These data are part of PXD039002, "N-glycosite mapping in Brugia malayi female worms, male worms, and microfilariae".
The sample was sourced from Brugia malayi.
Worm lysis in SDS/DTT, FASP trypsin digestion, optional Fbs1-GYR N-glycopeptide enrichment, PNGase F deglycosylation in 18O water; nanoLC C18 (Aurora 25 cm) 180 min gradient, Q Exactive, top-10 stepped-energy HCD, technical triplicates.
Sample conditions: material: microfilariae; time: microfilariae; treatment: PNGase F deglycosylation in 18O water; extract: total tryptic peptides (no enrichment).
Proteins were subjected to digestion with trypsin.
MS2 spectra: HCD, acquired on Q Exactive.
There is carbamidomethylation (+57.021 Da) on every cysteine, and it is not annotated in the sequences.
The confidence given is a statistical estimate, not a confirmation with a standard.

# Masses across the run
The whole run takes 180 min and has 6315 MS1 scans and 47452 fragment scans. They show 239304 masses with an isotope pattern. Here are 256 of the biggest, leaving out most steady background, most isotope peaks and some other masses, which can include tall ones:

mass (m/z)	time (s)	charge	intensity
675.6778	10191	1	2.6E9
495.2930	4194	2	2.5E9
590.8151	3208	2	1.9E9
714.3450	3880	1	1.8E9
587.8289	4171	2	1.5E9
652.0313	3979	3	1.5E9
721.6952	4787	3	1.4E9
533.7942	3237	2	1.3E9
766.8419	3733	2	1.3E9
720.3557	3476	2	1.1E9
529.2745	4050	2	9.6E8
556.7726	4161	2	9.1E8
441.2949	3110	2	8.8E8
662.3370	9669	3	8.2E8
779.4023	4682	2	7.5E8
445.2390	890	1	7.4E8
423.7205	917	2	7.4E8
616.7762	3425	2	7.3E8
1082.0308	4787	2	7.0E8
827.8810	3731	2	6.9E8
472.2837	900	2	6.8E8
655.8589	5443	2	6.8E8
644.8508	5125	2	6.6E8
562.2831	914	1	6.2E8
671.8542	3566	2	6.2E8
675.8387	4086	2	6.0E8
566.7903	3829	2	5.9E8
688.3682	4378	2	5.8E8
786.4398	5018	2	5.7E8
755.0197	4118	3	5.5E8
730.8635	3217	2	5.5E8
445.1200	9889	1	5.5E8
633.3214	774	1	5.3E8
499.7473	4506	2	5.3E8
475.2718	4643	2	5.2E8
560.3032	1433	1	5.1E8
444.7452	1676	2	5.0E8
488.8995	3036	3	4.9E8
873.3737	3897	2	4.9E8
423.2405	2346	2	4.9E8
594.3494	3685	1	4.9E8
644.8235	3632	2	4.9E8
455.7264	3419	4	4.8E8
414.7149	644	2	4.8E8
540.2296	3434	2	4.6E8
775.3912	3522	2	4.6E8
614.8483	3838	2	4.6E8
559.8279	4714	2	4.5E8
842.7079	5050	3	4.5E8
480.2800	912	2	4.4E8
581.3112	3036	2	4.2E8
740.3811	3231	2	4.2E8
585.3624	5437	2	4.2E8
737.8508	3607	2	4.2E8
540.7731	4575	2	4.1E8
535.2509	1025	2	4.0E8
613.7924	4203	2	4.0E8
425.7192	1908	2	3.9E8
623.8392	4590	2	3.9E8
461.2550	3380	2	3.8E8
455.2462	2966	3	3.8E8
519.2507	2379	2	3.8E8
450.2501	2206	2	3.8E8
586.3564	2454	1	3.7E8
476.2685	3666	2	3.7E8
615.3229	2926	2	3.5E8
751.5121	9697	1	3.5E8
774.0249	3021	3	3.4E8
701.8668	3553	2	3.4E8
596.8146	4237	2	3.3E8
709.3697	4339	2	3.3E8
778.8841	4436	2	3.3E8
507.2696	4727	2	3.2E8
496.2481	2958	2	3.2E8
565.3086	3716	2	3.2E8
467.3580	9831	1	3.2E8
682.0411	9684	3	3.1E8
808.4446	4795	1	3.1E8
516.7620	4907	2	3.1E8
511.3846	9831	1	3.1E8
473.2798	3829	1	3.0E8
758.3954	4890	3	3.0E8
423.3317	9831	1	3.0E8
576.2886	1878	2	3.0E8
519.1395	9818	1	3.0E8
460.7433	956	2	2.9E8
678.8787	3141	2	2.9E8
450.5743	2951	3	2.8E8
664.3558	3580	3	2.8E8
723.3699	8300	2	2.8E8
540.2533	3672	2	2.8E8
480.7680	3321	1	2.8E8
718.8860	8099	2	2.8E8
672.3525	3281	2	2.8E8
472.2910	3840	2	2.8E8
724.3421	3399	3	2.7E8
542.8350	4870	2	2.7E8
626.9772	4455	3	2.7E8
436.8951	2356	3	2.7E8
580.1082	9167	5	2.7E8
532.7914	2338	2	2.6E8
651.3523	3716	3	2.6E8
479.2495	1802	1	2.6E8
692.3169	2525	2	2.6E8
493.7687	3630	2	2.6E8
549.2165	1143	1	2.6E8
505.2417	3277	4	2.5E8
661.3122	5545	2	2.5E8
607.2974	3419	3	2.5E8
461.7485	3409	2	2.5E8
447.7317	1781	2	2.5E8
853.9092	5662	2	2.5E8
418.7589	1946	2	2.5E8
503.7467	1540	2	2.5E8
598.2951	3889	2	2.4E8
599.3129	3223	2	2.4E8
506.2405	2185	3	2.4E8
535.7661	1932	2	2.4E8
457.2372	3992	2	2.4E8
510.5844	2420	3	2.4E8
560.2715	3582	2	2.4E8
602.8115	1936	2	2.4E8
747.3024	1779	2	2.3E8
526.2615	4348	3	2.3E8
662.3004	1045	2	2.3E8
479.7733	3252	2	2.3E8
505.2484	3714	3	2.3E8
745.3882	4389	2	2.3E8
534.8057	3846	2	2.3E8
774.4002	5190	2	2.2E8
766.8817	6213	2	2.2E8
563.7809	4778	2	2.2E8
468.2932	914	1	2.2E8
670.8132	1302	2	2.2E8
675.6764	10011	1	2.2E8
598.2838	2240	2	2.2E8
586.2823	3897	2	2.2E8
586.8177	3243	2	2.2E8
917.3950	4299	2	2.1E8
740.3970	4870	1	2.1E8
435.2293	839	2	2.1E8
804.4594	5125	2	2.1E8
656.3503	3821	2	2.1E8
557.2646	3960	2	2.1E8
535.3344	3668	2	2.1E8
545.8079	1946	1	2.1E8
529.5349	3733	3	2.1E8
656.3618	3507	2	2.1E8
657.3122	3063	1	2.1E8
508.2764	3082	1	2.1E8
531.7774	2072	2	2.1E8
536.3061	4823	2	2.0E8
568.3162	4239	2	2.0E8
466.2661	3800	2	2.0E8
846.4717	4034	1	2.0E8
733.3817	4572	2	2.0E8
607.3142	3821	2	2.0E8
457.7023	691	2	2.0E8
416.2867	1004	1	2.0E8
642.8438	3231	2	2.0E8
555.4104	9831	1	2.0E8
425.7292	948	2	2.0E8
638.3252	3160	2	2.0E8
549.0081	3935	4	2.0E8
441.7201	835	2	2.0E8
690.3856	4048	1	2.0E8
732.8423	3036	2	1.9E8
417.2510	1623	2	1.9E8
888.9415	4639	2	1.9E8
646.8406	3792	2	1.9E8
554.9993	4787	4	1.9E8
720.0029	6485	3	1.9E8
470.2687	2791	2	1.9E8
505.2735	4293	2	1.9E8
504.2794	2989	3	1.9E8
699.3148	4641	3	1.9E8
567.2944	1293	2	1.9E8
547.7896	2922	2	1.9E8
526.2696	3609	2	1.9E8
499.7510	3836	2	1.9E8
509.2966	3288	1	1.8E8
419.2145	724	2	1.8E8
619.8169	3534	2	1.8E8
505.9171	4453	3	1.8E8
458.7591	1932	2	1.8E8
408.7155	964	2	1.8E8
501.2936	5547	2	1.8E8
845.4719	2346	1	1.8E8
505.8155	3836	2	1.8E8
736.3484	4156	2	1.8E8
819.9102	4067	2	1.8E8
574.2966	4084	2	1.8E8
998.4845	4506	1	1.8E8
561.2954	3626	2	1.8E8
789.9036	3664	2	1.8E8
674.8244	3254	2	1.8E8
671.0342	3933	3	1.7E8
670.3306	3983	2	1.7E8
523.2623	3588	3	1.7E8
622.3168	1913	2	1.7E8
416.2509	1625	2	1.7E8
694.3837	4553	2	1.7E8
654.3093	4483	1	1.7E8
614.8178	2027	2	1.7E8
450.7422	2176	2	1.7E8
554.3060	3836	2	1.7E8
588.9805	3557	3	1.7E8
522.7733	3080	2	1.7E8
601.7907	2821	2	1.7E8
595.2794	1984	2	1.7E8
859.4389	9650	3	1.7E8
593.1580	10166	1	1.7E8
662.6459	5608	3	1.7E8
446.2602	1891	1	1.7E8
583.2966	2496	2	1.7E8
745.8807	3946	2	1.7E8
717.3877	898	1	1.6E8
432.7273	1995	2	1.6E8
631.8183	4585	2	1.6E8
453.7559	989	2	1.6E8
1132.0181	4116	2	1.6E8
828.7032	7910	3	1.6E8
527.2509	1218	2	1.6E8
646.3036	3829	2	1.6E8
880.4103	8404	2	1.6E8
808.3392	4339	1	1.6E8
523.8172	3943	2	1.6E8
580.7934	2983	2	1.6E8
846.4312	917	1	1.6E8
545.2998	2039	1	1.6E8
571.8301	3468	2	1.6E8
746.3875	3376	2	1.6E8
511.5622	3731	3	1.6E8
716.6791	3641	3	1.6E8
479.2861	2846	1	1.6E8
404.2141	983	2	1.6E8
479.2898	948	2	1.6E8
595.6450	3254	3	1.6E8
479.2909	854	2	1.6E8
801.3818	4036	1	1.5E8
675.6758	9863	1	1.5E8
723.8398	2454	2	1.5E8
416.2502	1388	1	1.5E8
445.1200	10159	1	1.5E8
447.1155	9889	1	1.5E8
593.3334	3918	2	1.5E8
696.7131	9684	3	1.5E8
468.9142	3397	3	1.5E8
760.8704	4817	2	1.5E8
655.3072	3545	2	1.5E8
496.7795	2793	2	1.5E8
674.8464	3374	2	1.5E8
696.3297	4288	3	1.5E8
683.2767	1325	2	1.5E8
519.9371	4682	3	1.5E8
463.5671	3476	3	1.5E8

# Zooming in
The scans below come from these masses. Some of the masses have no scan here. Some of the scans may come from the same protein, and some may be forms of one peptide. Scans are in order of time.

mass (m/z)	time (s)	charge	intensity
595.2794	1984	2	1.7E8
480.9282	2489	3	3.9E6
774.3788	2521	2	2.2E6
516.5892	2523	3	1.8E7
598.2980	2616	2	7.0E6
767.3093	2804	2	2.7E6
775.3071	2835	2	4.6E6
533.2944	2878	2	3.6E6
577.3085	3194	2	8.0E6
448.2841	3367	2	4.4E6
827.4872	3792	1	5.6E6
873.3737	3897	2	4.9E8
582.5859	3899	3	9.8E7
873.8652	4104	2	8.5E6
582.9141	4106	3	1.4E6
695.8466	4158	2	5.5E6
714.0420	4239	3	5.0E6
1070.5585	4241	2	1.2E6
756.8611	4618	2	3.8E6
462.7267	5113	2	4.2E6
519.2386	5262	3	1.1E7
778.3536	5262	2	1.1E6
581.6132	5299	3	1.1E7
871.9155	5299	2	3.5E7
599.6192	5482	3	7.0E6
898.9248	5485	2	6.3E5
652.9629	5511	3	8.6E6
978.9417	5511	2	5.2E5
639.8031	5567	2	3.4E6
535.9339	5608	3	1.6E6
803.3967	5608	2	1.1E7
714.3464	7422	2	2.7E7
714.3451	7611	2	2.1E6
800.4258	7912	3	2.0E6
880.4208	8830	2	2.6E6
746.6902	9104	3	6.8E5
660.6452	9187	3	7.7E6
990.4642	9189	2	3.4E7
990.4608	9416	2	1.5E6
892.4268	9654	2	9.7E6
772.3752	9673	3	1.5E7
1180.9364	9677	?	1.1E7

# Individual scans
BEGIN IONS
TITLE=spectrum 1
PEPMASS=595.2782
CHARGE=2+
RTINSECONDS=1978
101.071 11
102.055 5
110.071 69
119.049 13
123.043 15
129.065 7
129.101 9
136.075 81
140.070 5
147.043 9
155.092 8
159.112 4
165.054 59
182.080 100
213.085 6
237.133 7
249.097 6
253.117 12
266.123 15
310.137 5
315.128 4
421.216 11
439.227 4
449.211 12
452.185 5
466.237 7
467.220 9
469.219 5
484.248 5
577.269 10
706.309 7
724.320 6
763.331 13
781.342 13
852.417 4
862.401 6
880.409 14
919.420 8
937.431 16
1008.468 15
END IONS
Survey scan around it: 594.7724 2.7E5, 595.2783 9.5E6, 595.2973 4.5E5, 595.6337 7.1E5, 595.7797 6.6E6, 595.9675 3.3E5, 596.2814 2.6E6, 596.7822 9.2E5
Assigned peaks:
182.080  y1 +Y
253.117  y2 +A
310.137  y3 +G
467.220  b4
724.320  b6 +QE
781.342  b7 +G
880.409  b8 +V
937.431  b9 +G
469.219  b9++
1008.468  b10 +A
213.085  b2-H2O
449.211  b4-H2O
577.269  b5-H2O
706.309  b6-H2O
763.331  b7-H2O
862.401  b8-H2O
919.420  b9-H2O
102.055  a1
439.227  a4
852.417  a8
129.065  int. GA
237.133  int. VH
266.123  int. HQ
315.128  int. QEG
452.185  int. HQEG
466.237  int. TVHQ
101.071  immonium Q
110.071  immonium H
136.075  immonium Y
Assignment: ETVHQEGVGAY
Confidence: confident

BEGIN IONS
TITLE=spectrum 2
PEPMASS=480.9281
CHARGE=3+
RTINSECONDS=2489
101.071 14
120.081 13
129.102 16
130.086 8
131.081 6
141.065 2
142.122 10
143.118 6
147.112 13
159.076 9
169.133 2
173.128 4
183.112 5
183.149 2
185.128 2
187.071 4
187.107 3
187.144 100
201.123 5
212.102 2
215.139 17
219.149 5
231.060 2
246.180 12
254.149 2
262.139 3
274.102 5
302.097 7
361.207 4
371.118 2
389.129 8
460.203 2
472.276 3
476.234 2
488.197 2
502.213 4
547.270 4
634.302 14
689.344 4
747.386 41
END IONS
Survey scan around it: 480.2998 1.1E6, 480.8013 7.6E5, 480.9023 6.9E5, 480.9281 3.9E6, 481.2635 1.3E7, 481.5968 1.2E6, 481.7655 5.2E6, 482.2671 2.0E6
Assigned peaks:
147.112  y1 +K
689.344  y6
129.102  y1-H2O
130.086  y1-NH3
201.123  a2
101.071  immonium Q
Assignment: IDKPNALGEDQLK
Confidence: possible
Another precursor seems to contribute: TILSADDVK, charge 2, m/z 481.26; its peaks: b2 215.139, y2 246.180, y3 361.207, y4 476.234, y5 547.270, y6 634.302, y7 747.386

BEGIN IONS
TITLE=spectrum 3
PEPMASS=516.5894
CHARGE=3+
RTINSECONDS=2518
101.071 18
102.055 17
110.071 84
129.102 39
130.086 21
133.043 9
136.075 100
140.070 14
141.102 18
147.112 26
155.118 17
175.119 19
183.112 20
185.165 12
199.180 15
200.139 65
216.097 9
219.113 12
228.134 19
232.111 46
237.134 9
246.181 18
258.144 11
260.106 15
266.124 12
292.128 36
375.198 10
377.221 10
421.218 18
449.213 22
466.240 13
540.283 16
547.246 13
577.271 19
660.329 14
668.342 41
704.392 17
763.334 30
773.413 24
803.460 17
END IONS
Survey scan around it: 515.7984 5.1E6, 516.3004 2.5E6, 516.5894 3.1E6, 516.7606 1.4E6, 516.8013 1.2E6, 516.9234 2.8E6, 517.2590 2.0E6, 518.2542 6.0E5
Assigned peaks:
147.112  y1 +K
246.181  y2 +V
377.221  y3 +M
540.283  y4 +Y
668.342  y6 +GA
129.102  y1-H2O
130.086  y1-NH3
449.213  b4-H2O
577.271  b5-H2O
763.334  b7-H2O
102.055  a1
228.134  int. VGA
237.134  int. VH
266.124  int. HQ
292.128  int. GAY
466.240  int. TVHQ
101.071  immonium Q
110.071  immonium H
136.075  immonium Y
Assignment: ETVHQEGVGAYMVK
Confidence: probable

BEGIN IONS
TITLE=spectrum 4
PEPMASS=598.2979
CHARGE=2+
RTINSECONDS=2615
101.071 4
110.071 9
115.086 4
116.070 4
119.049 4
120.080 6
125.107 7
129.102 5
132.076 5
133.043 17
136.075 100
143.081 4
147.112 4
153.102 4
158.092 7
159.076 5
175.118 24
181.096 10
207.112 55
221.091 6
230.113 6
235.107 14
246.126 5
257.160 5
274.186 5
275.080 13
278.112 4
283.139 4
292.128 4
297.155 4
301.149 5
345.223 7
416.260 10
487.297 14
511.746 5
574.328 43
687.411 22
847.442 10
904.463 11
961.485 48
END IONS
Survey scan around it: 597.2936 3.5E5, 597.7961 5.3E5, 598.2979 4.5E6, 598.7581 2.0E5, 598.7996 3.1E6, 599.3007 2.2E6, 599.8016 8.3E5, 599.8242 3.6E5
Assigned peaks:
175.118  y1 +R
274.186  y2 +V
345.223  y3 +A
416.260  y4 +A
487.297  y5 +A
574.328  y6 +S
687.411  y7 +L
847.442  y8 +C
904.463  y9 +G
961.485  y10 +G
235.107  b2 +AY
292.128  b3 +G
158.092  y1-NH3
257.160  y2-NH3
207.112  a2
115.086  int. AA-CO
143.081  int. AA
159.076  int. SA
221.091  int. YG
230.113  int. SAA
275.080  int. GGC
278.112  int. YGG
301.149  int. SAAA
133.043  immonium C(cam)
136.075  immonium Y
Assignment: AYGGCLSAAAVR
Confidence: confident

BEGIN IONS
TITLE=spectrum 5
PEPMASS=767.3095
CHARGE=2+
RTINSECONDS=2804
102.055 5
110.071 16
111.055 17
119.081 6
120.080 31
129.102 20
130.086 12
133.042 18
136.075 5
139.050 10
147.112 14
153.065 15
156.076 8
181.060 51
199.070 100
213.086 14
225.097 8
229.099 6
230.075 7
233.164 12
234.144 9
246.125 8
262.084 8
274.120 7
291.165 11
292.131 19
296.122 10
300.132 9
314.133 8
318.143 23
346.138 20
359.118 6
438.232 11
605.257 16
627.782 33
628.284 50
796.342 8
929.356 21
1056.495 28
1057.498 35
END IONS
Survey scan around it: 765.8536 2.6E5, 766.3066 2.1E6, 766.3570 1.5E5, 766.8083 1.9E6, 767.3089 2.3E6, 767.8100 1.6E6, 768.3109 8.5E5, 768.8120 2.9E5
Assigned peaks:
292.131  y2 +CI
605.257  y5 +PDT
929.356  b8
274.120  y2-H2O
110.071  immonium H
133.042  immonium C(cam)
Assignment: VCDHMTNAPDTCI
Confidence: possible

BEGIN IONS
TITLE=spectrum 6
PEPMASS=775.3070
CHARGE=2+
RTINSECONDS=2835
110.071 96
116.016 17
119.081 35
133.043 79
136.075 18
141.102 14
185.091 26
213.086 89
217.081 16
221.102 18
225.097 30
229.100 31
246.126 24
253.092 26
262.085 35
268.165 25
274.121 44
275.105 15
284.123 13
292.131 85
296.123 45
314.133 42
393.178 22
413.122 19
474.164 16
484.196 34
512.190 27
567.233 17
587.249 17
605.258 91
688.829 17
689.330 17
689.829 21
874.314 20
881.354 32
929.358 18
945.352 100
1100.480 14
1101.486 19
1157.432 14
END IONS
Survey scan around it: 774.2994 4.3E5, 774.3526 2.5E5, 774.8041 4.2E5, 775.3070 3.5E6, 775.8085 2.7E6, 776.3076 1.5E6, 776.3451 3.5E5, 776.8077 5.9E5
Assigned peaks:
292.131  y2 +CI
393.178  y3 +T
605.258  y5 +PD
512.190  b4
874.314  b7 +M[+15.9949]TN
945.352  b8 +A
1157.432  b10 +PD
274.121  y2-H2O
587.249  y5-H2O
881.354  b8-CH4SO
484.196  a4
284.123  int. APD
296.123  int. PDT-H2O
314.133  int. PDT
413.122  int. CDH
474.164  int. PDTC
110.071  immonium H
133.043  immonium C(cam)
Assignment: VCDHM[+15.9949]TNAPDTCI
Confidence: probable

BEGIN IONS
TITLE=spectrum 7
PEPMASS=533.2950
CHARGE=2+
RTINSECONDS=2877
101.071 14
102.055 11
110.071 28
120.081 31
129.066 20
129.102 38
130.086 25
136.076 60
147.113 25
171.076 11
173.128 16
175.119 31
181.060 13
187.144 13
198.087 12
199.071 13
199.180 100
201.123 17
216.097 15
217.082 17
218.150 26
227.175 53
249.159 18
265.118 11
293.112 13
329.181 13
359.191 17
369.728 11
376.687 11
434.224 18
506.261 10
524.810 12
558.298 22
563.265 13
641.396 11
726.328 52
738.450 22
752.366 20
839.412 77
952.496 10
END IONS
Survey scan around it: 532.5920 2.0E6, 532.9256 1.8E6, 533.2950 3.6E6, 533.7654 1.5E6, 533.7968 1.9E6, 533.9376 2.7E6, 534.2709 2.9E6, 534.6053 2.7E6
Assigned peaks:
147.113  y1 +K
218.150  y2 +A
434.224  y4 +SE
563.265  y5 +E
726.328  y6 +Y
839.412  y7 +I
952.496  y8 +L
227.175  b2 +LL
129.102  y1-H2O
130.086  y1-NH3
201.123  y2-NH3
329.181  y3-H2O
199.180  a2
199.071  int. ES-H2O
217.082  int. ES
265.118  int. YE-CO
293.112  int. YE
102.055  immonium E
136.076  immonium Y
Assignment: LLIYESEAK
Confidence: confident

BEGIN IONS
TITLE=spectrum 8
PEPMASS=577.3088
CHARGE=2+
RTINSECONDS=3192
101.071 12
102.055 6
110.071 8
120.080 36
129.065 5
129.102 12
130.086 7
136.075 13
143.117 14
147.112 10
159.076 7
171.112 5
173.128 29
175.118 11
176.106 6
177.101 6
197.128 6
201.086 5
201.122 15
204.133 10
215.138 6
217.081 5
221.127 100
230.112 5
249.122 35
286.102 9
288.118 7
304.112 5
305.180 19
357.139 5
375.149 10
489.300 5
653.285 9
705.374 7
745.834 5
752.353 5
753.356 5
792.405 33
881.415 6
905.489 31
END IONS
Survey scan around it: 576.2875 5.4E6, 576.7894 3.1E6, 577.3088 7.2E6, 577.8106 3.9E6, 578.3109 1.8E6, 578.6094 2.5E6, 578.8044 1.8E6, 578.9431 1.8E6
Assigned peaks:
147.112  y1 +K
204.133  y2 +G
305.180  y3 +T
489.300  y5 +AI
705.374  y7 +SE
792.405  y8 +S
905.489  y9 +I
249.122  b2 +TF
129.102  y1-H2O
130.086  y1-NH3
221.127  a2
159.076  int. TG
173.128  int. IS-CO
197.128  int. IT-H2O
201.086  int. EA
201.122  int. IS
215.138  int. IT
217.081  int. SE
286.102  int. SSE-H2O
288.118  int. SEA
304.112  int. SSE
375.149  int. SSEA
102.055  immonium E
120.080  immonium F
Assignment: TFISSEAITGK
Confidence: confident

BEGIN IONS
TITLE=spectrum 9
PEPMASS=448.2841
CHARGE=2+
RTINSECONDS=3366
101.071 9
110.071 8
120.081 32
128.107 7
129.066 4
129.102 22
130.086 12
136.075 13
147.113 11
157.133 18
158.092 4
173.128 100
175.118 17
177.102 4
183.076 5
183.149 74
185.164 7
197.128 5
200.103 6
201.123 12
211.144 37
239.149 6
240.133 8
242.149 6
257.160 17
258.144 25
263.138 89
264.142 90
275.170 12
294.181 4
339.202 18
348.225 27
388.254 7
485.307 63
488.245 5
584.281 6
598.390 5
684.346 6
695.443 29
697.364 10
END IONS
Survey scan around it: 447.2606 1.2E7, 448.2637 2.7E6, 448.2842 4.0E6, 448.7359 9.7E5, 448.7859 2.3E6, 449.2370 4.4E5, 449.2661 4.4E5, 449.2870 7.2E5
Assigned peaks:
147.113  y1 +K
275.170  y2 +Q
388.254  y3 +L
485.307  y4 +P
598.390  y5 +L
695.443  y6 +P
348.225  y6++
201.123  b2 +SL
129.102  y1-H2O
130.086  y1-NH3
257.160  y2-H2O
258.144  y2-NH3
173.128  a2
339.202  int. PLQ
101.071  immonium Q
Assignment: SLPLPLQK
Confidence: confident

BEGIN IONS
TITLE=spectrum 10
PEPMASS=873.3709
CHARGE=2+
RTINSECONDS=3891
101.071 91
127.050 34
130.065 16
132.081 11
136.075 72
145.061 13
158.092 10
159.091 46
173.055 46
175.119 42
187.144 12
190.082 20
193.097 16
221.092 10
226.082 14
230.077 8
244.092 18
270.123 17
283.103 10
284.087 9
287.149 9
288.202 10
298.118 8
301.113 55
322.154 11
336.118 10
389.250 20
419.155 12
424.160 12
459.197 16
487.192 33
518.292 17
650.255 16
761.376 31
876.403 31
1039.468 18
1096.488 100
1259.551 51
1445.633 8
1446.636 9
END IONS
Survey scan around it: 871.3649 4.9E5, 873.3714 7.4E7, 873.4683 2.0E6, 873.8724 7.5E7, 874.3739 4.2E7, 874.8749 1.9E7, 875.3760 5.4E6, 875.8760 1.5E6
Assigned peaks:
175.119  y1 +R
288.202  y2 +I
389.250  y3 +T
518.292  y4 +E
761.376  y6 +NE
876.403  y7 +D
1039.468  y8 +Y
1096.488  y9 +G
1259.551  y10 +Y
1445.633  y11 +W
173.055  b2 +GD
301.113  b3 +Q
487.192  b4 +W
650.255  b5 +Y
158.092  y1-NH3
283.103  b3-H2O
284.087  b3-NH3
145.061  a2
459.197  a4
193.097  int. YG-CO
221.092  int. YG
230.077  int. DN
244.092  int. DQ
336.118  int. GYD
101.071  immonium Q
136.075  immonium Y
159.091  immonium W
1446.636  y11 iso1
Assignment: GDQWYGYDNEETIR
Confidence: confident

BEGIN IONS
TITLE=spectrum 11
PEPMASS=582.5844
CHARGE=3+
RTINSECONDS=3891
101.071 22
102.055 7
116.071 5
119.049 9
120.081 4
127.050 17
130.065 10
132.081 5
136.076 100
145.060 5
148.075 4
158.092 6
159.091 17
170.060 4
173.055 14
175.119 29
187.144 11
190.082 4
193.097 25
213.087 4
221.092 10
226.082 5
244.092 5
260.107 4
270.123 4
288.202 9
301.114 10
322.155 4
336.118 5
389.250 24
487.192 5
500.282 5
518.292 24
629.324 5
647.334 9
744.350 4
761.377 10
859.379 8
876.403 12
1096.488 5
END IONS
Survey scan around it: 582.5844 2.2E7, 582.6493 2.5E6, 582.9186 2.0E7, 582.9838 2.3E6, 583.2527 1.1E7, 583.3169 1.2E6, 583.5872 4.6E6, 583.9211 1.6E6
The same neutral mass as scan 10, in a different charge state and at about the same time. Recurring here: that scan's b4, y1, y2, y3, y4, y6, y7 and y9.
Assigned peaks:
175.119  y1 +R
288.202  y2 +I
389.250  y3 +T
518.292  y4 +E
647.334  y5 +E
761.377  y6 +N
876.403  y7 +D
1096.488  y9 +GY
173.055  b2 +GD
301.114  b3 +Q
487.192  b4 +W
158.092  y1-NH3
500.282  y4-H2O
629.324  y5-H2O
744.350  y6-NH3
859.379  y7-NH3
145.060  a2
193.097  int. YG-CO
221.092  int. YG
244.092  int. DQ
336.118  int. GYD
101.071  immonium Q
102.055  immonium E
136.076  immonium Y
159.091  immonium W
Assignment: GDQWYGYDNEETIR
Confidence: confident

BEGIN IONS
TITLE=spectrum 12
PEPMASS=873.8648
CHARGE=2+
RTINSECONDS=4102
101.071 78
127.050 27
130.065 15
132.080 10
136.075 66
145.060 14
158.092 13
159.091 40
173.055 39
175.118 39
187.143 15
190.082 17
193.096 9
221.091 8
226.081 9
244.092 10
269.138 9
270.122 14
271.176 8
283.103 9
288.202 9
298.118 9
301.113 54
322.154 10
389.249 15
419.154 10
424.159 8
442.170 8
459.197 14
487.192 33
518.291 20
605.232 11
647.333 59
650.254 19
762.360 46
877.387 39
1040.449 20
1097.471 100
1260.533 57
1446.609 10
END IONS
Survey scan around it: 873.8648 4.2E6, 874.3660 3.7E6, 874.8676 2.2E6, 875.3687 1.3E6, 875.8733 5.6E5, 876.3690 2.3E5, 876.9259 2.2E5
Against scan 11, this peptide measures about 0.98 Da heavier. Recurring here: that scan's b2, b3, b4, y1, y2, y3, y4 and y5. Shifted by that mass: that scan's y6 to 762.360, y7 to 877.387, y9 to 1097.471.
Assigned peaks:
175.118  y1 +R
288.202  y2 +I
389.249  y3 +T
518.291  y4 +E
647.333  y5 +E
762.360  y6 +N[+0.9840]
877.387  y7 +D
1040.449  y8 +Y
1097.471  y9 +G
1260.533  y10 +Y
1446.609  y11 +W
173.055  b2 +GD
301.113  b3 +Q
487.192  b4 +W
650.254  b5 +Y
158.092  y1-NH3
271.176  y2-NH3
283.103  b3-H2O
145.060  a2
459.197  a4
193.096  int. YG-CO
221.091  int. YG
244.092  int. DQ
101.071  immonium Q
136.075  immonium Y
159.091  immonium W
Assignment: GDQWYGYDN[+0.9840]EETIR
Confidence: confident

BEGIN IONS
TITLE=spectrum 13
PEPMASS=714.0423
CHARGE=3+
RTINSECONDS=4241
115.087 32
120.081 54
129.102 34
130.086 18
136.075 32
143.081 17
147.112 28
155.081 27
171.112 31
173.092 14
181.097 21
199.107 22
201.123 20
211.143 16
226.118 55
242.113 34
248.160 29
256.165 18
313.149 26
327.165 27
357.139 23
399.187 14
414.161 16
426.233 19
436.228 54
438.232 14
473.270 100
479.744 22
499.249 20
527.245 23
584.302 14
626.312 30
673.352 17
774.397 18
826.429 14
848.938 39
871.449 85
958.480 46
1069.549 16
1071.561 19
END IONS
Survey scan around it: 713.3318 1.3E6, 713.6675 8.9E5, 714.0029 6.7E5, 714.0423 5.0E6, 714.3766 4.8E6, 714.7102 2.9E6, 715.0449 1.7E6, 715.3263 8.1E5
Assigned peaks:
147.112  y1 +K
248.160  y2 +T
473.270  y4 +PQ
673.352  y6 +AE
774.397  y7 +T
871.449  y8 +P
436.228  y8++
958.480  y9 +S
479.744  y9++
1071.561  y10 +I
848.938  y17++
143.081  b2 +AA
256.165  b3 +I
1069.549  b12
129.102  y1-H2O
130.086  y1-NH3
584.302  y5-H2O
426.233  b5-H2O
115.087  a2
155.081  int. PG
171.112  int. GI
173.092  int. TA
181.097  int. TP-H2O
199.107  int. TP
201.123  int. IS
226.118  int. PQ
242.113  int. PGS
327.165  int. PQT
357.139  int. PGSN[+0.9840]
399.187  int. PTAE
414.161  int. PGSN[+0.9840]G
527.245  int. PGSN[+0.9840]GI
Assignment: AAISTPGSN[+0.9840]GIVISPTAEPQTK
Confidence: probable

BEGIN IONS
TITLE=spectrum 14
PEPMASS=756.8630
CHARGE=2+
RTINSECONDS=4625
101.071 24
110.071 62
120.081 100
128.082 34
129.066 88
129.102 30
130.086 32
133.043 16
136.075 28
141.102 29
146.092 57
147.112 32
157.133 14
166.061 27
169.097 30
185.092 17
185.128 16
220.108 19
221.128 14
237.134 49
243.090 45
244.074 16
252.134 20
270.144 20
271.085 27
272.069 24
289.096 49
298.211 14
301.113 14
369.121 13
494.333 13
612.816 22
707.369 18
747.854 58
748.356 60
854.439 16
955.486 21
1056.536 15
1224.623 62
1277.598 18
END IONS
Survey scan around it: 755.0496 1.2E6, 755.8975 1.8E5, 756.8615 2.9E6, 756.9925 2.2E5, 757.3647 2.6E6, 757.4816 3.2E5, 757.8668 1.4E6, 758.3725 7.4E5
Assigned peaks:
147.112  y1 +K
707.369  y6
854.439  y7 +F
955.486  y8 +T
1056.536  y9 +T
1224.623  y11 +PA
612.816  y11++
289.096  b2 +QC
129.102  y1-H2O
130.086  y1-NH3
271.085  b2-H2O
272.069  b2-NH3
369.121  b3-NH3
101.071  a1
747.854  prec-H2O++
141.102  int. PA-CO
157.133  int. AI-CO
169.097  int. PA
185.128  int. AI
252.134  int. PAT-H2O
270.144  int. PAT
301.113  int. NDA
120.081  immonium F
133.043  immonium C(cam)
748.356  prec-H2O++ iso1
Assignment: QCPATTFFNDAIK
Confidence: confident

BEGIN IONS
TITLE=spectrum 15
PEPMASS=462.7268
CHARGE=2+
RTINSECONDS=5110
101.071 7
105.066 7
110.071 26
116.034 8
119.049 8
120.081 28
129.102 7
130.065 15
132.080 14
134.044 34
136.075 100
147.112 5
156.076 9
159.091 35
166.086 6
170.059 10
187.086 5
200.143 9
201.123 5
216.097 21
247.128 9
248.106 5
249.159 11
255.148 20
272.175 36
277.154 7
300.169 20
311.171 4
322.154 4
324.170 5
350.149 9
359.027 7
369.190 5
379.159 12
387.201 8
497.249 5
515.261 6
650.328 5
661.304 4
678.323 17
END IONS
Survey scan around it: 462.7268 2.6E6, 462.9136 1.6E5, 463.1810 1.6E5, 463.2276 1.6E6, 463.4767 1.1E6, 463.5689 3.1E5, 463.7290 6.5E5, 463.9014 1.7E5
Assigned peaks:
134.044  y1 +D
247.128  y2 +L
300.169  b2 +WL
387.201  b3 +S
515.261  b4 +Q
678.323  b5 +Y
116.034  y1-H2O
369.190  b3-H2O
497.249  b4-H2O
272.175  a2
650.328  a5
201.123  int. LS
216.097  int. SQ
249.159  int. YL-CO
277.154  int. YL
379.159  int. SQY
101.071  immonium Q
136.075  immonium Y
159.091  immonium W
Assignment: WLSQYLD
Confidence: likely
Also possible: WLSQYID [unlikely]

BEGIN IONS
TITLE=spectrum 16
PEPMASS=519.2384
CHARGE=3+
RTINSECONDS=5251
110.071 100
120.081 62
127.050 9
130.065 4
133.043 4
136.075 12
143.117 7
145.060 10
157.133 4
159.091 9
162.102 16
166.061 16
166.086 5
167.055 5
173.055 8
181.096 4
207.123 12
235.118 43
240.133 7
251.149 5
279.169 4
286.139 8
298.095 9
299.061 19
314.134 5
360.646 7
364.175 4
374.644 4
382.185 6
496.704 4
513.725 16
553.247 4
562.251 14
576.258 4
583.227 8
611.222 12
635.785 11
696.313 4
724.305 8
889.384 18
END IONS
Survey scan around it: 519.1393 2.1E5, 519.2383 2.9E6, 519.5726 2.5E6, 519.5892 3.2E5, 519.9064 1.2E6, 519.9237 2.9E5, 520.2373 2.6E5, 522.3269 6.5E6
Assigned peaks:
166.086  y1 +F
279.169  y2 +L
576.258  y4 +CH
889.384  y7 +PTD
513.725  y8++ +H
562.251  y9++ +P
635.785  y10++ +F
173.055  b2 +DG
286.139  b3 +L
553.247  y9-H2O++
145.060  a2
207.123  int. PH-CO
235.118  int. PH
251.149  int. HL
298.095  int. CH
314.134  int. PTD
382.185  int. FPH
611.222  int. PTDCH
724.305  int. PTDCHL
110.071  immonium H
120.081  immonium F
133.043  immonium C(cam)
Assignment: DGLFPHPTDCHLF
Confidence: confident

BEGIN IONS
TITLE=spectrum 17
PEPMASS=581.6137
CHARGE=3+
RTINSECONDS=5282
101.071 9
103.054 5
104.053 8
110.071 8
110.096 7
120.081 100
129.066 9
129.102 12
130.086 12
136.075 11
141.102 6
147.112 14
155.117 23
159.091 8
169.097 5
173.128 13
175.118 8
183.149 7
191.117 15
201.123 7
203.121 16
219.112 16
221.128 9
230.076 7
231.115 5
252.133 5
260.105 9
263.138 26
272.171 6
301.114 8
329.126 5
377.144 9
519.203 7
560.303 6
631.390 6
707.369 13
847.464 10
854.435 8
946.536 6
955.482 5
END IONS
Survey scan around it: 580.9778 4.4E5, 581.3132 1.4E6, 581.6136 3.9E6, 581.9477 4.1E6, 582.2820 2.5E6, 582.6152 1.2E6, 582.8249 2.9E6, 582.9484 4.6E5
Against scan 14, this peptide measures about 230.11 Da heavier. Shared peaks include scan 14's y1, y6, y7 and y8. Shifted by that mass: that scan's b2 to 519.203 (b4 here).
Assigned peaks:
147.112  y1 +K
560.303  y5
707.369  y6 +F
854.435  y7 +F
955.482  y8 +T
231.115  b2 +VM
519.203  b4 +QC
129.102  y1-H2O
130.086  y1-NH3
203.121  a2
141.102  int. PA-CO
169.097  int. PA
230.076  int. ND
260.105  int. MQ
301.114  int. NDA
329.126  int. CPA
377.144  int. FND
101.071  immonium Q
104.053  immonium M
120.081  immonium F
Assignment: VMQCPATTFFNDAIK
Confidence: confident

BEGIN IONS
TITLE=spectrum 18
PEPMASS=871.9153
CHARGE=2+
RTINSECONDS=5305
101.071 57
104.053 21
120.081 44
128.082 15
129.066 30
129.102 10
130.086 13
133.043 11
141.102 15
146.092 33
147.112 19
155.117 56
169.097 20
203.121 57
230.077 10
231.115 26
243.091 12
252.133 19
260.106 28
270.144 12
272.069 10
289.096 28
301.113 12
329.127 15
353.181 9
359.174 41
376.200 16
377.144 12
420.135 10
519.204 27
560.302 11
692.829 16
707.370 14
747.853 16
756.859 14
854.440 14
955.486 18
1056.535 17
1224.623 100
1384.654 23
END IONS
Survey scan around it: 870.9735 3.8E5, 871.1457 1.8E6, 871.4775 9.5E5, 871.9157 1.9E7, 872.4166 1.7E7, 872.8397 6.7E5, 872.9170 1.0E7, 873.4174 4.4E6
The same neutral mass as scan 17, in a different charge state and at about the same time. The peaks in common include scan 17's b2, b4, y1, y5, y6, y7 and y8.
Assigned peaks:
147.112  y1 +K
560.302  y5
707.370  y6 +F
854.440  y7 +F
955.486  y8 +T
1056.535  y9 +T
1224.623  y11 +PA
1384.654  y12 +C
692.829  y12++
756.859  y13++ +Q
231.115  b2 +VM
359.174  b3 +Q
519.204  b4 +C
129.102  y1-H2O
130.086  y1-NH3
747.853  y13-H2O++
203.121  a2
141.102  int. PA-CO
169.097  int. PA
230.077  int. ND
252.133  int. PAT-H2O
260.106  int. MQ
270.144  int. PAT
289.096  int. QC
301.113  int. NDA
329.127  int. CPA
377.144  int. FND
420.135  int. MQC
101.071  immonium Q
104.053  immonium M
120.081  immonium F
133.043  immonium C(cam)
Assignment: VMQCPATTFFNDAIK
Confidence: confident

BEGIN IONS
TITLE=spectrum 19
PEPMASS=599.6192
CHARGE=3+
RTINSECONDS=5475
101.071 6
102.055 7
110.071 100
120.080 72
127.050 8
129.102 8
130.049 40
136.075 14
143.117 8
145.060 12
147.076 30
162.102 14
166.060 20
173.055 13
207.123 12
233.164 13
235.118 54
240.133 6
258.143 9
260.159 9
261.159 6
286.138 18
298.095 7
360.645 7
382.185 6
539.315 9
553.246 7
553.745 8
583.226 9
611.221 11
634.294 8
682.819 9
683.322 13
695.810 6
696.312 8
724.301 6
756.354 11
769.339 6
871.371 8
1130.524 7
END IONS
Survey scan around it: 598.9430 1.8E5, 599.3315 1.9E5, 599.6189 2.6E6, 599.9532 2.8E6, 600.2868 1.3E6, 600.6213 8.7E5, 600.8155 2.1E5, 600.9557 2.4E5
Against scan 16, the neutral mass is about 241.14 Da heavier. Shared peaks include that scan's b2 and b3. Moved by the same mass, divided by the ion's charge: scan 16's y7 to 1130.524 (y9 here), y8++ to 634.294 (y10++ here), y9++ to 682.819 (y11++ here), y10++ to 756.354 (y12++ here).
Assigned peaks:
147.076  y1 +Q
260.159  y2 +I
1130.524  y9
634.294  y10++ +H
682.819  y11++ +P
756.354  y12++ +F
173.055  b2 +DG
286.138  b3 +L
695.810  b12++
769.339  b13++ +F
130.049  y1-NH3
145.060  a2
258.143  a3
207.123  int. PH-CO
233.164  int. LF-CO
235.118  int. PH
261.159  int. LF
298.095  int. CH
382.185  int. FPH
611.221  int. PTDCH
724.301  int. PTDCHL
101.071  immonium Q
110.071  immonium H
120.080  immonium F
683.322  y11++ iso1
696.312  b12++ iso1
Assignment: DGLFPHPTDCHLFIQ
Confidence: confident

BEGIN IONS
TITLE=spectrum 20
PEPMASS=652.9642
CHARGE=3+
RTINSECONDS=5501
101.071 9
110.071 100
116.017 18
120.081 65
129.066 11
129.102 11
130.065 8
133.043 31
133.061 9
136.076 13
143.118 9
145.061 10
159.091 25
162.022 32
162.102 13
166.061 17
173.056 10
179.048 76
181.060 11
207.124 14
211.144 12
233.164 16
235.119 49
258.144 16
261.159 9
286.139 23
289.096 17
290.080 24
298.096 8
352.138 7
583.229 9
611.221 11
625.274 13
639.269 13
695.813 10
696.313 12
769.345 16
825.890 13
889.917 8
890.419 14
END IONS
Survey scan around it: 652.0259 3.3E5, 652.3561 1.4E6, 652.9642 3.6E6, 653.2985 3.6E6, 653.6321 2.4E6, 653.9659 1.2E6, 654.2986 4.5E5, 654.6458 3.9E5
Relative to scan 19, the neutral mass is about 160.04 Da heavier. Shared peaks include scan 19's b2, b3, b12++ and b13++.
Assigned peaks:
179.048  y1 +C
173.056  b2 +DG
286.139  b3 +L
639.269  b11++
695.813  b12++ +L
769.345  b13++ +F
825.890  b14++ +I
889.917  b15++ +Q
289.096  y2-H2O
290.080  y2-NH3
145.061  a2
258.144  a3
207.124  int. PH-CO
233.164  int. LF-CO
235.119  int. PH
261.159  int. LF
298.096  int. CH
611.221  int. PTDCH
101.071  immonium Q
110.071  immonium H
120.081  immonium F
133.043  immonium C(cam)
696.313  b12++ iso1
890.419  b15++ iso1
Assignment: DGLFPHPTDCHLFIQC
Confidence: probable

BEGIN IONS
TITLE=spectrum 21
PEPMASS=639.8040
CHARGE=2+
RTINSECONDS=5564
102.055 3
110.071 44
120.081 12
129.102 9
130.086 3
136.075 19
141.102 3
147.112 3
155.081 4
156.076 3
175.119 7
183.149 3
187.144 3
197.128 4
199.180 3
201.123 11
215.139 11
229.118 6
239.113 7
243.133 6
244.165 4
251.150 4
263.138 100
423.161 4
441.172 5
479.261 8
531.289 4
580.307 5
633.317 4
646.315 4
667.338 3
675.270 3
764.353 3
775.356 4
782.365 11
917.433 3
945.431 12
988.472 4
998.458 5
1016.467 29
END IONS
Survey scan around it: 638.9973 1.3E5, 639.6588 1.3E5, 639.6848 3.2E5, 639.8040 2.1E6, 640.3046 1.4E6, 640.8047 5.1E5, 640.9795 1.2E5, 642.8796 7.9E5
Assigned peaks:
263.138  y2 +PF
229.118  b2 +DL
479.261  b4 +LH
580.307  b5 +T
667.338  b6 +S
782.365  b7 +D
945.431  b8 +Y
1016.467  b9 +A
764.353  b7-H2O
998.458  b9-H2O
201.123  a2
917.433  a8
988.472  a9
239.113  int. HT
251.150  int. LH
441.172  int. HTSD
110.071  immonium H
120.081  immonium F
136.075  immonium Y
Assignment: DLLHTSDYAPF
Confidence: confident

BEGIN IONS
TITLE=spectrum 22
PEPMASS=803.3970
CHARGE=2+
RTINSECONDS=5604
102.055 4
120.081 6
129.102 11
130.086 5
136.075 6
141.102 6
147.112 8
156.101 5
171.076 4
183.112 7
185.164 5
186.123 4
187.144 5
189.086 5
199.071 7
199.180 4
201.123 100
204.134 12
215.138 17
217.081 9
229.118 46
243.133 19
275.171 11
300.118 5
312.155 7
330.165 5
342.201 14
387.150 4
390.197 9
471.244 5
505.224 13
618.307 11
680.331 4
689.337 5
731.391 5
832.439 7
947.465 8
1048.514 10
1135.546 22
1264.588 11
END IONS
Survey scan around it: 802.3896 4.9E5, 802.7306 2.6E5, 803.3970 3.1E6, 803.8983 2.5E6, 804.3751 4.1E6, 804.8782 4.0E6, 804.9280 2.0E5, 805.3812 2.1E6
Assigned peaks:
147.112  y1 +K
204.134  y2 +G
275.171  y3 +A
390.197  y4 +D
505.224  y5 +D
618.307  y6 +I
731.391  y7 +L
832.439  y8 +T
947.465  y9 +D
1048.514  y10 +T
1135.546  y11 +S
1264.588  y12 +E
689.337  y13++ +L
229.118  b2 +DI
342.201  b3 +L
471.244  b4 +E
129.102  y1-H2O
130.086  y1-NH3
186.123  y2-H2O
680.331  y13-H2O++
201.123  a2
171.076  int. ST-H2O
187.144  int. TL-CO
189.086  int. ST
199.071  int. ES-H2O
215.138  int. TL
217.081  int. ES
243.133  int. LE
312.155  int. LES-H2O
330.165  int. LES
102.055  immonium E
Assignment: DILESTDTLIDDAGK
Confidence: confident

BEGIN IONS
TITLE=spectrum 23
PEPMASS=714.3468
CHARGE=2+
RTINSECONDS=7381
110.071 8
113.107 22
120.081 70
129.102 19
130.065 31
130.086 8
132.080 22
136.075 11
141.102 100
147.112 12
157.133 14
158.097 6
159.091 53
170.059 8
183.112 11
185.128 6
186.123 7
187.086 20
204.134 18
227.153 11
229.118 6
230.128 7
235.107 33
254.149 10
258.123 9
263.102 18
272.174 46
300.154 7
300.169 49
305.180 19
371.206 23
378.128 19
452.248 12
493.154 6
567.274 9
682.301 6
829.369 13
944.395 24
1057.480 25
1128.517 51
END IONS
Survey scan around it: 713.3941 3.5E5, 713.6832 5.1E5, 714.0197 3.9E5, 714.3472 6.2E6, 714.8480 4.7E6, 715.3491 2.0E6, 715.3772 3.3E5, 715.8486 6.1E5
Assigned peaks:
147.112  y1 +K
204.134  y2 +G
305.180  y3 +T
452.248  y4 +F
567.274  y5 +D
682.301  y6 +D
829.369  y7 +F
944.395  y8 +D
1057.480  y9 +L
1128.517  y10 +A
300.169  b2 +IW
371.206  b3 +A
129.102  y1-H2O
130.086  y1-NH3
186.123  y2-H2O
272.174  a2
157.133  int. AL-CO
185.128  int. AL
229.118  int. LD
230.128  int. WA-CO
235.107  int. DF-CO
258.123  int. WA
263.102  int. DF
300.154  int. ALD
378.128  int. DFD
493.154  int. DFDD
120.081  immonium F
159.091  immonium W
Assignment: IWALDFDDFTGK
Confidence: confident

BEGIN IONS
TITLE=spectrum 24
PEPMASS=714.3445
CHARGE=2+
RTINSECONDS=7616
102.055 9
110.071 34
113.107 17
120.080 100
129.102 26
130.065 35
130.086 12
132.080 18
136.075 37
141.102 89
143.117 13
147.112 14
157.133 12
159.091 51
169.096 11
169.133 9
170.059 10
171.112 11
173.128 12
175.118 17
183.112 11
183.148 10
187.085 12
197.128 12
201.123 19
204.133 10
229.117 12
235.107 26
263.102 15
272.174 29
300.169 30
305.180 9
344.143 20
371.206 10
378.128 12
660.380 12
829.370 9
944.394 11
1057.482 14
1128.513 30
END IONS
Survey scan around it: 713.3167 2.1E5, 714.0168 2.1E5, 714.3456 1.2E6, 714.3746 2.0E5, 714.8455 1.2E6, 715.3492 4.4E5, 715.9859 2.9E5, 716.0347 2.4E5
Same precursor as scan 23, but 4 min later. Shared peaks include that scan's b3, y1, y2, y3, y7, y8, y9 and y10.
Assigned peaks:
147.112  y1 +K
204.133  y2 +G
305.180  y3 +T
829.370  y7
944.394  y8 +D
1057.482  y9 +L
1128.513  y10 +A
300.169  b2 +IW
371.206  b3 +A
129.102  y1-H2O
130.086  y1-NH3
272.174  a2
378.128  int. DFD
120.080  immonium F
159.091  immonium W
Assignment: IWALDFDDFTGK
Confidence: confident

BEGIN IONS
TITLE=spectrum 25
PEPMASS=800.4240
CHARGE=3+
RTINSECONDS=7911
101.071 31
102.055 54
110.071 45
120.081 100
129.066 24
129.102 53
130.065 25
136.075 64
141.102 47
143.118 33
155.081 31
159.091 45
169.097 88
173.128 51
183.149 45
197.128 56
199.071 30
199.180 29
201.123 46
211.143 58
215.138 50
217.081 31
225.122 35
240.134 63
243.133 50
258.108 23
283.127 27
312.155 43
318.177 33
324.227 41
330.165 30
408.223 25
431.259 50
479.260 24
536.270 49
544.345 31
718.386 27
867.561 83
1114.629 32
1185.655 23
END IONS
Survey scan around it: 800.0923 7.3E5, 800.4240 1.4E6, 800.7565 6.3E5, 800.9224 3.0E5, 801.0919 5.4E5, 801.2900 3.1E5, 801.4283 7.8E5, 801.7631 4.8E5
Assigned peaks:
318.177  y3 +GNK
431.259  y4 +L
544.345  y5 +I
867.561  y8 +PLL
1114.629  y10 +SC
1185.655  y11 +A
243.133  b2 +EL
129.102  y1-H2O
225.122  b2-H2O
102.055  a1
215.138  a2
312.155  int. LES-H2O
324.227  int. PLL
330.165  int. LES
101.071  immonium Q
Assignment: ELESLLGDEQVASCPLLILGNK isolated at M+1
Confidence: probable

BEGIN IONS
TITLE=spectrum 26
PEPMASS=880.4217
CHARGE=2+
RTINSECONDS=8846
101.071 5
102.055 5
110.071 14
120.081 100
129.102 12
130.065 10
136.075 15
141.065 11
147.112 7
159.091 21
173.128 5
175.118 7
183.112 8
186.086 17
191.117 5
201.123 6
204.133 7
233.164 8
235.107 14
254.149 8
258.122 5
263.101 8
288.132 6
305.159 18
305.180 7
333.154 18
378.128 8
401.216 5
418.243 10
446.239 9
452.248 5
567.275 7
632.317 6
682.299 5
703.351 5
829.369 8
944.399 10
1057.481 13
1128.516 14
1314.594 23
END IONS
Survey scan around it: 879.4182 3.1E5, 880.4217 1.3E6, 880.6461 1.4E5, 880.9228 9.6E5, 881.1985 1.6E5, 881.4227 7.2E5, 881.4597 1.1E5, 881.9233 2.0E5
Compared with scan 23, this peptide measures about 332.15 Da heavier. Shared peaks include scan 23's y3, y4, y5, y6, y7, y8, y9 and y10. Moved by the same mass: that scan's b2 to 632.317 (b6 here), b3 to 703.351 (b7 here).
Assigned peaks:
147.112  y1 +K
204.133  y2 +G
305.180  y3 +T
452.248  y4 +F
567.275  y5 +D
682.299  y6 +D
829.369  y7 +F
944.399  y8 +D
1057.481  y9 +L
1128.516  y10 +A
1314.594  y11 +W
186.086  b3 +GGA
333.154  b4 +F
446.239  b5 +I
632.317  b6 +W
703.351  b7 +A
129.102  y1-H2O
305.159  a4
418.243  a5
235.107  int. DF-CO
258.122  int. WA
263.101  int. DF
378.128  int. DFD
120.081  immonium F
159.091  immonium W
Assignment: GGAFIWALDFDDFTGK
Confidence: confident

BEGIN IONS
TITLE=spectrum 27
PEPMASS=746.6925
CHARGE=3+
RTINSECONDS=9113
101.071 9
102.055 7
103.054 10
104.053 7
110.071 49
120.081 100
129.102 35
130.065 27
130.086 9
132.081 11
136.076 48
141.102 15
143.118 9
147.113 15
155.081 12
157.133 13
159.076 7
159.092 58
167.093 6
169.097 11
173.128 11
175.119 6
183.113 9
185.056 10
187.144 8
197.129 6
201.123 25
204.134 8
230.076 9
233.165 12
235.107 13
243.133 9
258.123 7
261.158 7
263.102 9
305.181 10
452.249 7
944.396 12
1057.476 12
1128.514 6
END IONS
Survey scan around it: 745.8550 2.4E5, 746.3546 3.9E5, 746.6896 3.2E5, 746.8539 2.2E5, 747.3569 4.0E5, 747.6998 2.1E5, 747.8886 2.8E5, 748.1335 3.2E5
Assigned peaks:
147.113  y1 +K
204.134  y2 +G
305.181  y3 +T
452.249  y4 +F
944.396  y8
1057.476  y9 +L
1128.514  y10 +A
129.102  y1-H2O
130.086  y1-NH3
102.055  a1
159.076  int. TG
233.165  int. FI-CO
235.107  int. DF-CO
258.123  int. WA
261.158  int. FI
263.102  int. DF
120.081  immonium F
136.076  immonium Y
159.092  immonium W
Assignment: EKGYGGAFIWALDFDDFTGK isolated at M+1
Confidence: probable

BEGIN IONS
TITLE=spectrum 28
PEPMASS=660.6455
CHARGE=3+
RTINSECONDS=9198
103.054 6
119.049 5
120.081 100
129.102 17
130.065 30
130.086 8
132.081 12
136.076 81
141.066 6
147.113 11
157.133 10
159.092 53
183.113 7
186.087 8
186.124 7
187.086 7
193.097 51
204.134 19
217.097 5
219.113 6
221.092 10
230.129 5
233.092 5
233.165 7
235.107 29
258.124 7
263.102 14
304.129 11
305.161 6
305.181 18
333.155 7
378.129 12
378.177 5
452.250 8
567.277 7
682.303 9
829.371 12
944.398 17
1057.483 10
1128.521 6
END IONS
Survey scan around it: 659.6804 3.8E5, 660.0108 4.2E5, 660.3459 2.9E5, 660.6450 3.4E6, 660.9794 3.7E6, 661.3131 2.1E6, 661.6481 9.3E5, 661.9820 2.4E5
Compared with scan 26, the neutral mass is about 220.09 Da heavier. Recurring here: scan 26's y3, y4, y5, y6, y7, y8, y9 and y10.
Assigned peaks:
147.113  y1 +K
204.134  y2 +G
305.181  y3 +T
452.250  y4 +F
567.277  y5 +D
682.303  y6 +D
829.371  y7 +F
944.398  y8 +D
1057.483  y9 +L
1128.521  y10 +A
221.092  b2 +GY
129.102  y1-H2O
130.086  y1-NH3
186.124  y2-H2O
193.097  a2
186.087  int. GGA
219.113  int. AF
230.129  int. WA-CO
235.107  int. DF-CO
258.124  int. WA
263.102  int. DF
333.155  int. GGAF
378.129  int. DFD
120.081  immonium F
136.076  immonium Y
159.092  immonium W
Assignment: GYGGAFIWALDFDDFTGK
Confidence: confident

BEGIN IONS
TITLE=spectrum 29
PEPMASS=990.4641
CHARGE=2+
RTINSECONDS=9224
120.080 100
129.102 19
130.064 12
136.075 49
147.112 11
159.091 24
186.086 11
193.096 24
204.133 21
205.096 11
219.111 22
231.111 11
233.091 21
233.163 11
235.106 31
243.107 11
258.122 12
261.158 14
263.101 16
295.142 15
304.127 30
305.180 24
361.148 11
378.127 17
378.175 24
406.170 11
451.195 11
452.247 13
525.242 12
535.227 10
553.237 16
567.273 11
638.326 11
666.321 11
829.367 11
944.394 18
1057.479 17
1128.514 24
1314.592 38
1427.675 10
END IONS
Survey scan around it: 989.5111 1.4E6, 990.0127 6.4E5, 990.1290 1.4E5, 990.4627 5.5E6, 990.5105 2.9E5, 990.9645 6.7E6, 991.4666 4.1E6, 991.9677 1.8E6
The same neutral mass as scan 28, in a different charge state and at about the same time. Shared peaks include scan 28's y2, y3, y4, y5, y7, y8, y9 and y10.
Assigned peaks:
147.112  y1 +K
204.133  y2 +G
305.180  y3 +T
452.247  y4 +F
567.273  y5 +D
829.367  y7 +FD
944.394  y8 +D
1057.479  y9 +L
1128.514  y10 +A
1314.592  y11 +W
1427.675  y12 +I
406.170  b5
553.237  b6 +F
666.321  b7 +I
129.102  y1-H2O
535.227  b6-H2O
193.096  a2
378.175  a5
525.242  a6
638.326  a7
186.086  int. GGA
219.111  int. AF
233.163  int. FI-CO
235.106  int. DF-CO
258.122  int. WA
261.158  int. FI
263.101  int. DF
378.127  int. DFD
120.080  immonium F
136.075  immonium Y
159.091  immonium W
Assignment: GYGGAFIWALDFDDFTGK
Confidence: confident

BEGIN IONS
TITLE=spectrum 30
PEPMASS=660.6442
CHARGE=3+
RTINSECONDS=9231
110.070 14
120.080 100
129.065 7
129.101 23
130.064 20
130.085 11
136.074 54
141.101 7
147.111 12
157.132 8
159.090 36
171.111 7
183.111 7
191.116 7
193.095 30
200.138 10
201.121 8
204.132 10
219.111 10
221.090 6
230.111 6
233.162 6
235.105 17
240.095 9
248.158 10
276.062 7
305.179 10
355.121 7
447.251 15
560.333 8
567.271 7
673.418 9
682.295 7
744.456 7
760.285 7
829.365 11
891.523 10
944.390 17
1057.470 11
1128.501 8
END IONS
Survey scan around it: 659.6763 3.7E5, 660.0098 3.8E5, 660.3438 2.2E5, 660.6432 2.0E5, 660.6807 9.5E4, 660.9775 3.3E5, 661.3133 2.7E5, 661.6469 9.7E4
The same neutral mass as scan 29, at another charge and at about the same time. Shared peaks include that scan's y1, y2, y3, y5, y7, y8, y9 and y10.
Assigned peaks:
147.111  y1 +K
204.132  y2 +G
305.179  y3 +T
567.271  y5 +DF
682.295  y6 +D
829.365  y7 +F
944.390  y8 +D
1057.470  y9 +L
1128.501  y10 +A
221.090  b2 +GY
129.101  y1-H2O
130.085  y1-NH3
193.095  a2
129.065  int. GA
191.116  int. AF-CO
219.111  int. AF
120.080  immonium F
136.074  immonium Y
159.090  immonium W
Assignment: GYGGAFIWALDFDDFTGK
Confidence: confident
Another precursor seems to contribute: QQDCDLVNIFALLGAATK, charge 3, m/z 659.68; its peaks: y2 248.158, y5 447.251, y6 560.333, y7 673.418, y8 744.456, b6 760.285, y9 891.523

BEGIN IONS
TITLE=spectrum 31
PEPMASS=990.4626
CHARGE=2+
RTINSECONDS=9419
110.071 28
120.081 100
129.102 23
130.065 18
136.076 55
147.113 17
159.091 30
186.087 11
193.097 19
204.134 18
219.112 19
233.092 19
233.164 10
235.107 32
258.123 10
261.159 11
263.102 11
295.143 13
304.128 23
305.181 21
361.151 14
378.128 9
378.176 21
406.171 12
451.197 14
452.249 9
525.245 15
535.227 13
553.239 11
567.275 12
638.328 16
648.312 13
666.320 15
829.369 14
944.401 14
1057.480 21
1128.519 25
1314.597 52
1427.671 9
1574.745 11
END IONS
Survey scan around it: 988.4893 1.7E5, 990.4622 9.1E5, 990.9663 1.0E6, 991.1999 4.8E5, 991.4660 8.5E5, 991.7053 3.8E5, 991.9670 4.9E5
Same neutral mass as scan 30, in a different charge state, but 3 min later. Shared peaks include scan 30's y1, y2, y3, y5, y7, y8, y9 and y10.
Assigned peaks:
147.113  y1 +K
204.134  y2 +G
305.181  y3 +T
452.249  y4 +F
567.275  y5 +D
829.369  y7 +FD
944.401  y8 +D
1057.480  y9 +L
1128.519  y10 +A
1314.597  y11 +W
1427.671  y12 +I
1574.745  y13 +F
406.171  b5
553.239  b6 +F
666.320  b7 +I
129.102  y1-H2O
535.227  b6-H2O
648.312  b7-H2O
193.097  a2
378.176  a5
525.245  a6
638.328  a7
186.087  int. GGA
219.112  int. AF
233.164  int. FI-CO
235.107  int. DF-CO
258.123  int. WA
261.159  int. FI
263.102  int. DF
378.128  int. DFD
120.081  immonium F
136.076  immonium Y
159.091  immonium W
Assignment: GYGGAFIWALDFDDFTGK
Confidence: confident

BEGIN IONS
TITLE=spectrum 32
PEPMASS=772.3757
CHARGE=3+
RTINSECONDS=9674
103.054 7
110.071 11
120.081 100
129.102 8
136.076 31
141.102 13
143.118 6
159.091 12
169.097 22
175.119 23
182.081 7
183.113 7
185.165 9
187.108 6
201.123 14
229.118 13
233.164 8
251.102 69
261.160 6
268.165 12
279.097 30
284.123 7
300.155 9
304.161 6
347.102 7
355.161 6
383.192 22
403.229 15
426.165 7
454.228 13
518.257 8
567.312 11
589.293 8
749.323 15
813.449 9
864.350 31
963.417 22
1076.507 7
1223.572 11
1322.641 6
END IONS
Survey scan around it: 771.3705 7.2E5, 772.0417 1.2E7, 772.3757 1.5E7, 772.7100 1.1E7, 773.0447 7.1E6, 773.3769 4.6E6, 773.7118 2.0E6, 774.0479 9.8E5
Assigned peaks:
175.119  y1 +R
304.161  y2 +E
403.229  y3 +V
518.257  y4 +D
589.293  y5 +A
749.323  y6 +C
864.350  y7 +D
963.417  y8 +V
1076.507  y9 +L
1223.572  y10 +F
1322.641  y11 +V
279.097  b2 +DY
426.165  b3 +F
251.102  a2
141.102  int. PA-CO
169.097  int. PA
201.123  int. VE-CO
229.118  int. VE
233.164  int. FL-CO
261.160  int. FL
268.165  int. PAV
300.155  int. DAI
347.102  int. DCA
383.192  int. PAVD
454.228  int. PAVDA
567.312  int. PAVDAI
120.081  immonium F
136.076  immonium Y
Assignment: DYFPAVDAIVFLVDCADVER isolated at M+1
Confidence: confident

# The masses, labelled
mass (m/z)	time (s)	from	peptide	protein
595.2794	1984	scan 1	ETVHQEGVGAY	Endochitinase (P29030)
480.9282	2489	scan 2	IDKPNALGEDQLK (uncertain)	Bma-sar-1, if the peptide is right
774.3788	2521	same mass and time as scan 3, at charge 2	ETVHQEGVGAYMVK	Endochitinase (P29030)
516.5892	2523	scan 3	ETVHQEGVGAYMVK	Endochitinase (P29030)
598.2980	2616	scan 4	AYGGCLSAAAVR	Large ribosomal subunit protein eL34 (A0A8L7SZL8)
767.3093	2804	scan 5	VCDHMTNAPDTCI (uncertain)	Endochitinase (P29030), if the peptide is right
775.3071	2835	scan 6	VCDHM[+15.9949]TNAPDTCI	Endochitinase (P29030)
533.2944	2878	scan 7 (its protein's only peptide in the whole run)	LLIYESEAK	Bm6182 (A0A0H5S6R6) (rests on one peptide)
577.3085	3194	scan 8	TFISSEAITGK	Bm1_08695
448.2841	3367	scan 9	SLPLPLQK	Uncharacterized protein (A0A4E9F930)
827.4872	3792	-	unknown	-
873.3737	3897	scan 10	GDQWYGYDNEETIR	Endochitinase (P29030)
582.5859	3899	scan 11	GDQWYGYDNEETIR	Endochitinase (P29030)
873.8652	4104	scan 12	GDQWYGYDN[+0.9840]EETIR	Endochitinase (P29030)
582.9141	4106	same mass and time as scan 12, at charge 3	GDQWYGYDN[+0.9840]EETIR	Endochitinase (P29030)
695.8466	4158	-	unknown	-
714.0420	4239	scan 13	AAISTPGSN[+0.9840]GIVISPTAEPQTK	bma-rab-11.1
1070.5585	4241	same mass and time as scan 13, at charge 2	AAISTPGSN[+0.9840]GIVISPTAEPQTK	bma-rab-11.1
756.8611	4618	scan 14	QCPATTFFNDAIK	Endochitinase (P29030)
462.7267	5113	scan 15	WLSQYLD (I or L uncertain)	Bma-sar-1
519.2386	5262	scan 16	DGLFPHPTDCHLF	Endochitinase (P29030)
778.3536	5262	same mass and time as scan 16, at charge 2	DGLFPHPTDCHLF	Endochitinase (P29030)
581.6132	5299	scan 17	VMQCPATTFFNDAIK	Endochitinase (P29030)
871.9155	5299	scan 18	VMQCPATTFFNDAIK	Endochitinase (P29030)
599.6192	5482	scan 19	DGLFPHPTDCHLFIQ	Endochitinase (P29030)
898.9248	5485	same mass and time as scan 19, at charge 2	DGLFPHPTDCHLFIQ	Endochitinase (P29030)
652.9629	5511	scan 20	DGLFPHPTDCHLFIQC	Endochitinase (P29030)
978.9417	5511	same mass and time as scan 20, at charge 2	DGLFPHPTDCHLFIQC	Endochitinase (P29030)
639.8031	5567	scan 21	DLLHTSDYAPF	Bm1_08695
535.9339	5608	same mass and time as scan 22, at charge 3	DILESTDTLIDDAGK	Uncharacterized protein (A0A4E9F930)
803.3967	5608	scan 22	DILESTDTLIDDAGK	Uncharacterized protein (A0A4E9F930)
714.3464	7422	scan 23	IWALDFDDFTGK	Endochitinase (P29030)
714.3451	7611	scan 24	IWALDFDDFTGK	Endochitinase (P29030)
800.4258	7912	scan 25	ELESLLGDEQVASCPLLILGNK isolated at M+1	Bma-sar-1
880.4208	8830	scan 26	GGAFIWALDFDDFTGK	Endochitinase (P29030)
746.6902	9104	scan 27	EKGYGGAFIWALDFDDFTGK isolated at M+1	Endochitinase (P29030)
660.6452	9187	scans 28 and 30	GYGGAFIWALDFDDFTGK	Endochitinase (P29030)
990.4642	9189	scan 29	GYGGAFIWALDFDDFTGK	Endochitinase (P29030)
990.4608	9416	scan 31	GYGGAFIWALDFDDFTGK	Endochitinase (P29030)
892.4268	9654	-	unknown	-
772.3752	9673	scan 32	DYFPAVDAIVFLVDCADVER isolated at M+1	Bma-sar-1
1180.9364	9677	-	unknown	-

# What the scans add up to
- Scans 1, 3, 6, 10, 11, 12, 14, 16, 17, 18, 19, 20, 23, 24, 26, 27, 28, 29, 30 and 31: 13 peptides of Endochitinase (P29030). These scans cover residues 318-345, 353-372, 455-470 and 477-504 of its 504 residues. Scan 5 may belong here too.
- Scans 8 and 21: 2 peptides of Trehalose-phosphatase (Bm1_08695, A8NS89). These scans cover residues 196-206 and 314-324 of its 492 residues.
- Scans 9 and 22: 2 peptides of Uncharacterized protein (Bm5119, A0A4E9F930). These scans cover residues 66-73 and 121-135 of its 542 residues.
- Scans 15, 25 and 32: 3 peptides of small monomeric GTPase (Bma-sar-1, A0A1U7F0C2). These scans cover residues 84-103, 110-131 and 188-194 of its 194 residues. Scan 2 may belong here too.